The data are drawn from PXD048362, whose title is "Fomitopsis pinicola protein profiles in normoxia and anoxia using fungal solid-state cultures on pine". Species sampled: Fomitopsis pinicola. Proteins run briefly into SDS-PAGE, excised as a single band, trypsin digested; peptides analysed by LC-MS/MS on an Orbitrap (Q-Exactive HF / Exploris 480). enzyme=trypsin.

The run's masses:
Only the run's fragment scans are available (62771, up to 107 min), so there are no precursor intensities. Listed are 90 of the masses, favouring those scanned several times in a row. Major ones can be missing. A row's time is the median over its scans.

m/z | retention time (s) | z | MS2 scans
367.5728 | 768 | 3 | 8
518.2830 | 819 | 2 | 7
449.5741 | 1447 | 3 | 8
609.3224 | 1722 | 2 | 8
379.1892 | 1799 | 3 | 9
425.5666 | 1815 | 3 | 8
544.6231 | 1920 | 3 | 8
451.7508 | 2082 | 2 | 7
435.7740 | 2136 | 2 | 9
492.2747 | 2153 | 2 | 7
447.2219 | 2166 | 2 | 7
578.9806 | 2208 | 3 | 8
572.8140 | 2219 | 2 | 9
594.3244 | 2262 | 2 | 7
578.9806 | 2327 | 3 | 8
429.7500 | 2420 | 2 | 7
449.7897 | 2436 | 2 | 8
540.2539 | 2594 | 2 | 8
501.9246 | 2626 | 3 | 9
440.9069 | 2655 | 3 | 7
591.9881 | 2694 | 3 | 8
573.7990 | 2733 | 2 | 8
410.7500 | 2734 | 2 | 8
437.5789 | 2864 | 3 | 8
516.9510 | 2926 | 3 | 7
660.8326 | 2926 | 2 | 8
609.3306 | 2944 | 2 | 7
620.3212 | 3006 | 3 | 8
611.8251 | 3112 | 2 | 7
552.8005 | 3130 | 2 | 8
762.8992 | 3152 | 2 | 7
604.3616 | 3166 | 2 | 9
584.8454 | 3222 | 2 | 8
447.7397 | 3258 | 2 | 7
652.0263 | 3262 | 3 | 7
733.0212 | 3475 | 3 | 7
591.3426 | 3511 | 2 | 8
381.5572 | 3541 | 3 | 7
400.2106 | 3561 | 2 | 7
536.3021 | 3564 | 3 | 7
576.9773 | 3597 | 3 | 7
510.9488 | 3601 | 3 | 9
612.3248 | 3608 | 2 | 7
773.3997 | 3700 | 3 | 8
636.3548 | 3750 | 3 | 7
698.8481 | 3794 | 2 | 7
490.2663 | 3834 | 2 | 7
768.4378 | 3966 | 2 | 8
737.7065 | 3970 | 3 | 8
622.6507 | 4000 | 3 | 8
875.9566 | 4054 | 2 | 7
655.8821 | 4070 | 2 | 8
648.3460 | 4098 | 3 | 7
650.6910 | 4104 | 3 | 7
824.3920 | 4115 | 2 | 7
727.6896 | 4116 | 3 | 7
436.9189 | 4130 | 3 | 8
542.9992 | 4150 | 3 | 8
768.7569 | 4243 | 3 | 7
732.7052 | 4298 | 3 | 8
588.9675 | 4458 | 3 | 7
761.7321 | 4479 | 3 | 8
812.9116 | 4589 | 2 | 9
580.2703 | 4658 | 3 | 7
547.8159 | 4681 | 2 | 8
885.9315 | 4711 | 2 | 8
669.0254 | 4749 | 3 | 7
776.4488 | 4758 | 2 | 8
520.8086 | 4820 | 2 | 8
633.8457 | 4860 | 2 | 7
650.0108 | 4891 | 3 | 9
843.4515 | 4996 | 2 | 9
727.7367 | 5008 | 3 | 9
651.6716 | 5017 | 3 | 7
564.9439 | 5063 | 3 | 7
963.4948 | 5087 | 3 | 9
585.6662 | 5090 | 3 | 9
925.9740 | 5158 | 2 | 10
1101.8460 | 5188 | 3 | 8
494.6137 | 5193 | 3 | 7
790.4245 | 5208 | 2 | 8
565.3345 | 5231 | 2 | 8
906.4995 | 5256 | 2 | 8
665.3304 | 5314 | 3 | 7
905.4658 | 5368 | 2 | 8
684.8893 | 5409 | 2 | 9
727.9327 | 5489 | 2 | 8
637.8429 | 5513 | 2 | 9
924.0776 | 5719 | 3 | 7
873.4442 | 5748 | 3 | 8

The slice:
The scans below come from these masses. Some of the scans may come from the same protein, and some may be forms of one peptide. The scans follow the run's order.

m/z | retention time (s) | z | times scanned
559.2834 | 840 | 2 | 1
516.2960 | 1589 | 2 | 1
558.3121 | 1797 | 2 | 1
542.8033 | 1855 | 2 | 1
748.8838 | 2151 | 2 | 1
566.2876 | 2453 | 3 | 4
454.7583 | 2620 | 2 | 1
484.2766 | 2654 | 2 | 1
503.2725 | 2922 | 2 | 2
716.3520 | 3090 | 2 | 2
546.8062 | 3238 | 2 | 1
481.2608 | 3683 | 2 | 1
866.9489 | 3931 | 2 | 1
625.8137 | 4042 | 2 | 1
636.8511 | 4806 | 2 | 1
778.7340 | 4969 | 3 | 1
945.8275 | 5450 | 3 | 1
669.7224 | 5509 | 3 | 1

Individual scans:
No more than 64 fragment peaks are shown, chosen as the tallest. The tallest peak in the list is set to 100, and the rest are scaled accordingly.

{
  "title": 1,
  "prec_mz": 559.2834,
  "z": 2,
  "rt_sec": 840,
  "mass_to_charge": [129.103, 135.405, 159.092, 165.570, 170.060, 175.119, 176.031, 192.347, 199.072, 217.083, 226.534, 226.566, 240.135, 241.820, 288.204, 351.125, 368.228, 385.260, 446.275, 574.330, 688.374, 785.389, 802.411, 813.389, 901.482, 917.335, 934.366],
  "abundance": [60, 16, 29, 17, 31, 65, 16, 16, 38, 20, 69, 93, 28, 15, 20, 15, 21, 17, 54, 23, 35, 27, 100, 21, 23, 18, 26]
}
Leading candidate: ESVNNQGTLR, firm
Source protein: Tricalbin (FOMPIDRAFT_1157566, S8G238, Fomitopsis schrenkii)
Fragment annotation:
175.119: y1+
199.072: b2-H2O+
217.083: b2+
288.204: y2+
446.275: y4+
574.330: y5+
688.374: y6+
785.389: y7-NH3+
802.411: y7+
901.482: y8+

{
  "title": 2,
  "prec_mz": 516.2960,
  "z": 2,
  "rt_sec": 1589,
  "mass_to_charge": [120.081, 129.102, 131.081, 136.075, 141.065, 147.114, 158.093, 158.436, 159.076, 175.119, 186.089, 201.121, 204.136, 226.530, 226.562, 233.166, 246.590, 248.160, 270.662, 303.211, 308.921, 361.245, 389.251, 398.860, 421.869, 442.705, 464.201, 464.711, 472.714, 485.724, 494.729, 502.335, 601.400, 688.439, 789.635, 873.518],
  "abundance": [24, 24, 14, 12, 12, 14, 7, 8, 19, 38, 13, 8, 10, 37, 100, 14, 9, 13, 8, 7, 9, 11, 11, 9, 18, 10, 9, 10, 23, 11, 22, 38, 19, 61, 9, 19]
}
Leading candidate: GTGQSVILTR, firm
Source protein: Association with the SNF1 complex (ASC) domain-containing protein (FOMPIDRAFT_1111732, S8G492, Fomitopsis schrenkii)
Fragment annotation:
131.081: a2+
141.065: b2-H2O+
158.093: y1-NH3+
159.076: b2+
175.119: y1+
389.251: y3+
502.335: y4+
601.400: y5+
688.439: y6+
873.518: y8+

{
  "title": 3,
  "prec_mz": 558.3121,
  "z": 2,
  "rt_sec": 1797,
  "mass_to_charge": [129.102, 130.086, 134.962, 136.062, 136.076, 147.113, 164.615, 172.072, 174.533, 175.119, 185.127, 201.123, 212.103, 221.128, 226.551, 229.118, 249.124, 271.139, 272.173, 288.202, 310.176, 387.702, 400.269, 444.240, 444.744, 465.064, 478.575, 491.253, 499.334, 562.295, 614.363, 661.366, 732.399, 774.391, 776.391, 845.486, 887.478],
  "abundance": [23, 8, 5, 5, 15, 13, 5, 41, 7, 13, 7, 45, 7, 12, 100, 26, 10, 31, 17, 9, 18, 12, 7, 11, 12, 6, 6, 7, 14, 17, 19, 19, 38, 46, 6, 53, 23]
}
Leading candidate: NGVLAVANTTR, firm
Source protein: Association with the SNF1 complex (ASC) domain-containing protein (FOMPIDRAFT_1111732, S8G492, Fomitopsis schrenkii)
Fragment annotation:
172.072: b2+
175.119: y1+
271.139: b3+
491.253: y4+
562.295: y5+
661.366: y6+
732.399: y7+
845.486: y8+

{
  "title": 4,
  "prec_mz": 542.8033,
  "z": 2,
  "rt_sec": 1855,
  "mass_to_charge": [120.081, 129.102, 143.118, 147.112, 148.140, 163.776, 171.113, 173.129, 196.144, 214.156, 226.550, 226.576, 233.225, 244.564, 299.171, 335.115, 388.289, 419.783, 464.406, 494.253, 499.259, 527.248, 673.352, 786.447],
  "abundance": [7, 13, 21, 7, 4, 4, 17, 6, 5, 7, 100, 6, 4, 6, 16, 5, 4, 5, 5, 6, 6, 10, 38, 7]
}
Leading candidate: AVQIPTDNVK, good
Source protein: mRNA 3'-end-processing protein RNA14 (FOMPIDRAFT_1163712, S8FN90, Fomitopsis schrenkii)
Fragment annotation:
129.102: y1-H2O+
143.118: a2+
147.112: y1+
171.113: b2+
299.171: b3+
527.248: internal PTDNV
673.352: y6+
786.447: y7+

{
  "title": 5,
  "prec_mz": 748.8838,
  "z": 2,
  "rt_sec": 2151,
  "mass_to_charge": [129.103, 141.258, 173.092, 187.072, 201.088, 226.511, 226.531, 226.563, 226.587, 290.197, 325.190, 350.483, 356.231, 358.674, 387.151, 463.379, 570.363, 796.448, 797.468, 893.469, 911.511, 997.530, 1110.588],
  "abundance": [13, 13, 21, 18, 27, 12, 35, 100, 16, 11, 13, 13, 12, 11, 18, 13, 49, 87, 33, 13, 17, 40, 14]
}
Leading candidate: AEGELSNPEPVQVK, good
Source protein: Association with the SNF1 complex (ASC) domain-containing protein (FOMPIDRAFT_1111732, S8G492, Fomitopsis schrenkii)
Fragment annotation:
129.103: y1-H2O+
173.092: a2+
187.072: internal EG
201.088: b2+
356.231: y3-H2O+
387.151: b4+
570.363: y5+
796.448: y7+
893.469: y8-NH3+
997.530: y9+

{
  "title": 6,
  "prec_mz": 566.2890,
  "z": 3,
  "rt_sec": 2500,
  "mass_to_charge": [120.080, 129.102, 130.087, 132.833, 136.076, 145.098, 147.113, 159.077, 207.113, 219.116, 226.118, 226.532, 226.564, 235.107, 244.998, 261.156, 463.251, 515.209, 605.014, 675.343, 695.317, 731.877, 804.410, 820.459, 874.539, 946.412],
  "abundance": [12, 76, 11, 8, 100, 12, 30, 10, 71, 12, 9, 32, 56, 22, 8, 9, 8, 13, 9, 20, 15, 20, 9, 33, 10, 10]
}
Leading candidate: AYLGDNDKPIFTTNK, good
Source protein: Tricalbin (FOMPIDRAFT_1157566, S8G238, Fomitopsis schrenkii)
Fragment annotation:
120.080: imm(F)
129.102: y1-H2O+
130.087: y1-NH3+
136.076: imm(Y)
147.113: y1+
207.113: a2+
235.107: b2+
261.156: y2+
463.251: y4+
675.343: y12++
731.877: y13++
804.410: y14-H2O++
820.459: y7+

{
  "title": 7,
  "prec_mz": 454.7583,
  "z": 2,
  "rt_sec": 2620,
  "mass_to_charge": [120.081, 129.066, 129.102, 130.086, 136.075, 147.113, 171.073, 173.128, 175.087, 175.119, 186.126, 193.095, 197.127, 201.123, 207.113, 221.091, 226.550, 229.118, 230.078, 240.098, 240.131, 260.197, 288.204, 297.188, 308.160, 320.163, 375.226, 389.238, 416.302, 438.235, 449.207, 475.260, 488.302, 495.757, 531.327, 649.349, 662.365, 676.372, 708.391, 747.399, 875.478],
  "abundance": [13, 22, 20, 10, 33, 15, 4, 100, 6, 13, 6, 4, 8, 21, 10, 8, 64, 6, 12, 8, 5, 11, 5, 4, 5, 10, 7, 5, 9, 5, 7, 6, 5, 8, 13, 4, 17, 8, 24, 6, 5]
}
Leading candidate: SLGYVELK, firm
Source protein: Tricalbin (FOMPIDRAFT_1157566, S8G238, Fomitopsis schrenkii)
Fragment annotation:
129.102: y1-H2O+
130.086: y1-NH3+
136.075: imm(Y)
147.113: y1+
173.128: a2+
193.095: internal GY-CO
201.123: b2+
221.091: internal GY
229.118: internal VE
240.131: b3-H2O+
260.197: y2+
389.238: y3+
488.302: y4+
708.391: y6+

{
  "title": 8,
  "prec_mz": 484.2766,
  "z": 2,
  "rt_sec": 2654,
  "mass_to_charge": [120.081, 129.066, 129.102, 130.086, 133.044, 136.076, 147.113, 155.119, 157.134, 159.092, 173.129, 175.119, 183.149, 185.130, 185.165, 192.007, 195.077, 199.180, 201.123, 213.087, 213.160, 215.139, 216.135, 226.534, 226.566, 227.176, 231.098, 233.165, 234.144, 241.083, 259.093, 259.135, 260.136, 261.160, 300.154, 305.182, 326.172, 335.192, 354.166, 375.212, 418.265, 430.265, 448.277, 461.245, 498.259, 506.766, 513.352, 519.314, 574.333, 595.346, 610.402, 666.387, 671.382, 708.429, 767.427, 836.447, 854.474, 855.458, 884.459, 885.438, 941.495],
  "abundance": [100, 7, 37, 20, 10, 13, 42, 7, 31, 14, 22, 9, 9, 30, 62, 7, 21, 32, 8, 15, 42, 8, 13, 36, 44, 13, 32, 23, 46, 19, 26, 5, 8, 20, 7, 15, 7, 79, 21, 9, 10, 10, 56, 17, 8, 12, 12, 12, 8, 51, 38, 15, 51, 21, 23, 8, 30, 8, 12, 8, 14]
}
Leading candidate: LSTFTLGTK, firm
Source protein: Tricalbin (FOMPIDRAFT_1157566, S8G238, Fomitopsis schrenkii)
Fragment annotation:
120.081: imm(F)
129.102: y1-H2O+
130.086: y1-NH3+
147.113: y1+
173.129: a2+
201.123: b2+
305.182: y3+
375.212: y7-H2O++
418.265: y4+
519.314: y5+
666.387: y6+
767.427: y7+
836.447: y8-H2O+
854.474: y8+
Looks chimeric with: EELFITSK, 2+, precursor 483.76. Ions: y2+ 234.144, b2+ 259.093, y3+ 335.192, y4+ 448.277, y5+ 595.346, y6+ 708.429

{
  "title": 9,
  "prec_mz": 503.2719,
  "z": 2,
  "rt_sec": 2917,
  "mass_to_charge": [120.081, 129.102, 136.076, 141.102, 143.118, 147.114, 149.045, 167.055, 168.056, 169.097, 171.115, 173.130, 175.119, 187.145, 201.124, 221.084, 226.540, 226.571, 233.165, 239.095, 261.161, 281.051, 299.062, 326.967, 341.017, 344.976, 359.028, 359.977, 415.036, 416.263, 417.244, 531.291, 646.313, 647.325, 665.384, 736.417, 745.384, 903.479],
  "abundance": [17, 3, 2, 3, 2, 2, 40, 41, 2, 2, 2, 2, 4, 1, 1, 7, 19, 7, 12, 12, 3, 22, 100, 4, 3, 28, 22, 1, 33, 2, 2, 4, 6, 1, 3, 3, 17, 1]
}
Leading candidate: FIVDDQIR, good
Source protein: Association with the SNF1 complex (ASC) domain-containing protein (FOMPIDRAFT_1111732, S8G492, Fomitopsis schrenkii)
Fragment annotation:
120.081: imm(F)
175.119: y1+
233.165: a2+
261.161: b2+
416.263: y3+
531.291: y4+
646.313: y5+
745.384: y6+

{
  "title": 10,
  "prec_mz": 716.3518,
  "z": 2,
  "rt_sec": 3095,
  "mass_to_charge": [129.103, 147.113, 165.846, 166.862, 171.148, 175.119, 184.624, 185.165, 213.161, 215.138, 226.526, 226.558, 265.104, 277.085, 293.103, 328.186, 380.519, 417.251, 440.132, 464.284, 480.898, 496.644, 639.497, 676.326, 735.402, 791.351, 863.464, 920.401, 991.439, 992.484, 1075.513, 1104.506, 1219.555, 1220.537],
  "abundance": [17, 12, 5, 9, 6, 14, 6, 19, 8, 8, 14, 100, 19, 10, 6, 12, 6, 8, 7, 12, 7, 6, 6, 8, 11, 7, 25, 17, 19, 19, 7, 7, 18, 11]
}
Leading candidate: LVDLAEDSGDIER, firm
Source protein: mRNA 3'-end-processing protein RNA14 (FOMPIDRAFT_1163712, S8FN90, Fomitopsis schrenkii)
Fragment annotation:
175.119: y1+
185.165: a2+
213.161: b2+
328.186: b3+
417.251: y3+
676.326: y6+
791.351: y7+
920.401: y8+
991.439: y9+
1104.506: y10+
1219.555: y11+

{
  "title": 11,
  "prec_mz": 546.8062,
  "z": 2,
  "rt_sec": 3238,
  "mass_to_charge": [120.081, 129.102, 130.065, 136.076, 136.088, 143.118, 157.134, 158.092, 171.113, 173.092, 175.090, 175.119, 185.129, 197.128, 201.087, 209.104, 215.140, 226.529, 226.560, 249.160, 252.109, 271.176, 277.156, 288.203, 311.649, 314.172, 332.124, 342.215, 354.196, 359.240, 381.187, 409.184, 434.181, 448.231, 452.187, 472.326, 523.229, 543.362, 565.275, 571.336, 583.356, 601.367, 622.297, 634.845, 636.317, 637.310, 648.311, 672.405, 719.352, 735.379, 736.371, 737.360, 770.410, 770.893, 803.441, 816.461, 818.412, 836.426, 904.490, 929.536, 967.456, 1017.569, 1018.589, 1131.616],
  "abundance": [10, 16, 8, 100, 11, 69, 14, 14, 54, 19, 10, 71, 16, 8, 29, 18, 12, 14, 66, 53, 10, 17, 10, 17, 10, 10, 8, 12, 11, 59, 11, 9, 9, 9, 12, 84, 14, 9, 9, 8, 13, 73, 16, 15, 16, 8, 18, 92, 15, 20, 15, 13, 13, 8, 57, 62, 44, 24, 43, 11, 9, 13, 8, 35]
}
Leading candidate: YLGTDAIAIR, firm
Source protein: mRNA 3'-end-processing protein RNA14 (FOMPIDRAFT_1163712, S8FN90, Fomitopsis schrenkii)
Fragment annotation:
136.076: imm(Y)
158.092: y1-NH3+
175.119: y1+
249.160: a2+
271.176: y2-NH3+
277.156: b2+
288.203: y2+
342.215: y3-NH3+
359.240: y3+
472.326: y4+
543.362: y5+
816.461: y8+
929.536: y9+

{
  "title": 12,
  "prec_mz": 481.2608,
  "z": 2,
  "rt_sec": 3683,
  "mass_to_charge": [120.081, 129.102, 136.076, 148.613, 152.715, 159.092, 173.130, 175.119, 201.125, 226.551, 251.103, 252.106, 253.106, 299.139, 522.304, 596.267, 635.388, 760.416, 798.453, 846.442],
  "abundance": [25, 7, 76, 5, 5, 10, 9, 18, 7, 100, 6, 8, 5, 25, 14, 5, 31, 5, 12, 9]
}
Leading candidate: YYLTFVR, good
Source protein: mRNA 3'-end-processing protein RNA14 (FOMPIDRAFT_1163712, S8FN90, Fomitopsis schrenkii)
Fragment annotation:
120.081: imm(F)
136.076: imm(Y)
175.119: y1+
299.139: a2+
522.304: y4+
635.388: y5+
798.453: y6+

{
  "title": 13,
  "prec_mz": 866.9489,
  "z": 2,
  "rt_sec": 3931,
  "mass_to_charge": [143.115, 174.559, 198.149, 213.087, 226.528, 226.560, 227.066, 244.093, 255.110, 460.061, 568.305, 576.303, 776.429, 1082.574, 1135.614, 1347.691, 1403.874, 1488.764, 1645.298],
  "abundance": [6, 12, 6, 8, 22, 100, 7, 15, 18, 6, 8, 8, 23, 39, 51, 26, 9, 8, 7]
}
Leading candidate: IGGGTPDPYVSLSLSNR, good
Source protein: Tricalbin (FOMPIDRAFT_1157566, S8G238, Fomitopsis schrenkii)
Fragment annotation:
143.115: a2+
568.305: y10++
576.303: y5+
776.429: y7+
1135.614: y10+
1347.691: y12+

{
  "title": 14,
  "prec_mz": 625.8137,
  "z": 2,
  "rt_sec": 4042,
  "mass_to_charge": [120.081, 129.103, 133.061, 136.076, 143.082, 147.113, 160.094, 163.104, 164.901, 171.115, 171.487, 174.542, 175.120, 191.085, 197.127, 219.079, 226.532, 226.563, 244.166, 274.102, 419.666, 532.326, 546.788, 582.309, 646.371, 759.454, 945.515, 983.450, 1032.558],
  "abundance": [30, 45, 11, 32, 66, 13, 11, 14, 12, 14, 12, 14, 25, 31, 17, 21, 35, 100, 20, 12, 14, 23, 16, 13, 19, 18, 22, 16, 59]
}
Leading candidate: SMSGELNPFLR, firm
Source protein: Tricalbin (FOMPIDRAFT_1157566, S8G238, Fomitopsis schrenkii)
Fragment annotation:
120.081: imm(F)
175.120: y1+
191.085: a2+
219.079: b2+
274.102: internal SGE
532.326: y4+
646.371: y5+
759.454: y6+
945.515: y8+
1032.558: y9+

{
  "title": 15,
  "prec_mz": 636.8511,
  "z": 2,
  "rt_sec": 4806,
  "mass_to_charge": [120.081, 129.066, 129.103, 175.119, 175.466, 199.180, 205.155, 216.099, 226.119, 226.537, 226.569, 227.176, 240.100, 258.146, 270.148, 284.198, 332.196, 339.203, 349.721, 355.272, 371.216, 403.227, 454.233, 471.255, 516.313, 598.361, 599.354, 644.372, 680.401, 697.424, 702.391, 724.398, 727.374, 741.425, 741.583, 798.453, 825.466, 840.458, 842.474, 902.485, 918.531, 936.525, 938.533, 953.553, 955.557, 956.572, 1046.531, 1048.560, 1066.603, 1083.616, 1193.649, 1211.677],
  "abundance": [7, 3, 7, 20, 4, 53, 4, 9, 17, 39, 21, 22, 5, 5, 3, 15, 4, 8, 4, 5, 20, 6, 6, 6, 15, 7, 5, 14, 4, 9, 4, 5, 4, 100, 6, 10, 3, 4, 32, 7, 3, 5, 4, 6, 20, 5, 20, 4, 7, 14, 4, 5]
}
Leading candidate: LLGSAEIDLWR, firm
Source protein: Tricalbin (FOMPIDRAFT_1157566, S8G238, Fomitopsis schrenkii)
Fragment annotation:
175.119: y1+
199.180: a2+
216.099: internal GSA
227.176: b2+
258.146: internal LGS
284.198: b3+
702.391: y5+
902.485: y7+
1046.531: y9+
Looks chimeric with: LLGVTNVQQLTPQLVER, 3+, precursor 636.70. Ions: y4+ 516.313, b6+ 598.361, y5+ 644.372, b7+ 697.424, y6+ 741.425, y7+ 842.474, y8+ 955.557, y9+ 1083.616, y10+ 1211.677

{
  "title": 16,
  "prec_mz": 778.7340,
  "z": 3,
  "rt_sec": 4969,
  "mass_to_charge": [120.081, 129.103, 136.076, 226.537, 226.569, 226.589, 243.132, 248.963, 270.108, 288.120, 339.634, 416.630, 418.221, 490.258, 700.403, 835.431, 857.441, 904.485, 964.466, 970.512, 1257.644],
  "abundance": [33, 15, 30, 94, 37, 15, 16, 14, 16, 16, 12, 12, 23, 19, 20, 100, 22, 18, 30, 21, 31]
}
Leading candidate: ADTLGSGKIDLADIEPFTSVER, tentative
Source protein: Tricalbin (FOMPIDRAFT_1157566, S8G238, Fomitopsis schrenkii), if the peptide is right
Fragment annotation:
120.081: imm(F)
243.132: internal IE
270.108: b3-H2O+
288.120: b3+
418.221: y7++
490.258: y4+
835.431: y7+
964.466: y8+
1257.644: b13+

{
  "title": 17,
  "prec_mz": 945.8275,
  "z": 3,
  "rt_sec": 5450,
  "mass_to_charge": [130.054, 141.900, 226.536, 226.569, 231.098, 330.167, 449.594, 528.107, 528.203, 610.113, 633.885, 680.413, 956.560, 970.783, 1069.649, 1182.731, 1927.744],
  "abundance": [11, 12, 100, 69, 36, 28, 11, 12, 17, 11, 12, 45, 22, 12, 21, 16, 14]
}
Leading candidate: TEVVNNNLNPEWDQIIYIPVHSLK, good
Source protein: Tricalbin (FOMPIDRAFT_1157566, S8G238, Fomitopsis schrenkii)
Fragment annotation:
231.098: b2+
330.167: b3+
680.413: y6+
956.560: y8+
1069.649: y9+
1182.731: y10+

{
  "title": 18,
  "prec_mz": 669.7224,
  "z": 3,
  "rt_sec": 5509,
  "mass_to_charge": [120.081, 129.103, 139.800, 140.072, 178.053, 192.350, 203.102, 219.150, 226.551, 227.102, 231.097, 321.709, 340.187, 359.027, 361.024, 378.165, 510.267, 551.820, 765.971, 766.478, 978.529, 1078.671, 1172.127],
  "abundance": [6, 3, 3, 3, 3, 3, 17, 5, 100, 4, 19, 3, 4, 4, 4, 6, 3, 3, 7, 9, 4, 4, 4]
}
Leading candidate: TEFVPEIIHSTLPLALVK, tentative
Source protein: Association with the SNF1 complex (ASC) domain-containing protein (FOMPIDRAFT_1111732, S8G492, Fomitopsis schrenkii), if the peptide is right
Fragment annotation:
120.081: imm(F)
129.103: y1-H2O+
203.102: a2+
231.097: b2+
340.187: internal PEI
378.165: b3+
765.971: y14++
766.478: y14++ isotope
1078.671: y10+

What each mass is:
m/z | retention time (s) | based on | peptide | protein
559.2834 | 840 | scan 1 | ESVNNQGTLR | Tricalbin (S8G238)
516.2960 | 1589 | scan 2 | GTGQSVILTR | Association with the SNF1 complex (ASC) domain-containing protein (S8G492)
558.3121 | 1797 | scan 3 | NGVLAVANTTR | Association with the SNF1 complex (ASC) domain-containing protein (S8G492)
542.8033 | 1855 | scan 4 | AVQIPTDNVK | mRNA 3'-end-processing protein RNA14 (S8FN90)
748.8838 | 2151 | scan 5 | AEGELSNPEPVQVK | Association with the SNF1 complex (ASC) domain-containing protein (S8G492)
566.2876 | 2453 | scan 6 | AYLGDNDKPIFTTNK | Tricalbin (S8G238)
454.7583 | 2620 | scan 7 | SLGYVELK | Tricalbin (S8G238)
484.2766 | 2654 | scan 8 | LSTFTLGTK | Tricalbin (S8G238)
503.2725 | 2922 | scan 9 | FIVDDQIR | Association with the SNF1 complex (ASC) domain-containing protein (S8G492)
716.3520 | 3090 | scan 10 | LVDLAEDSGDIER | mRNA 3'-end-processing protein RNA14 (S8FN90)
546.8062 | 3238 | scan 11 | YLGTDAIAIR | mRNA 3'-end-processing protein RNA14 (S8FN90)
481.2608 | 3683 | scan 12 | YYLTFVR | mRNA 3'-end-processing protein RNA14 (S8FN90)
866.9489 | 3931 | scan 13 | IGGGTPDPYVSLSLSNR | Tricalbin (S8G238)
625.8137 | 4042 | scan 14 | SMSGELNPFLR | Tricalbin (S8G238)
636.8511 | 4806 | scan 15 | LLGSAEIDLWR | Tricalbin (S8G238)
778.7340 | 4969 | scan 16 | ADTLGSGKIDLADIEPFTSVER (uncertain) | Tricalbin (S8G238), if the peptide is right
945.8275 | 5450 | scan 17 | TEVVNNNLNPEWDQIIYIPVHSLK | Tricalbin (S8G238)
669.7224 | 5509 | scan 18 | TEFVPEIIHSTLPLALVK (uncertain) | Association with the SNF1 complex (ASC) domain-containing protein (S8G492), if the peptide is right

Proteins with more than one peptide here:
- Scans 1, 6, 7, 8, 13, 14, 15 and 17: 8 peptides of Tricalbin (FOMPIDRAFT_1157566, S8G238, Fomitopsis schrenkii). These scans cover residues 276-284, 464-480, 608-633, 771-794, 812-819, 1102-1111 and 1415-1425 of its 1496 residues. Scan 16 may belong here too.
- Scans 2, 3, 5 and 9: 4 peptides of Association with the SNF1 complex (ASC) domain-containing protein (FOMPIDRAFT_1111732, S8G492, Fomitopsis schrenkii). These scans cover residues 163-176, 181-190, 226-233 and 505-515 of its 529 residues. Scan 18 may belong here too.
- Scans 4, 10, 11 and 12: 4 peptides of mRNA 3'-end-processing protein RNA14 (FOMPIDRAFT_1163712, S8FN90, Fomitopsis schrenkii). These scans cover residues 84-96, 151-157, 222-231 and 630-639 of its 841 residues.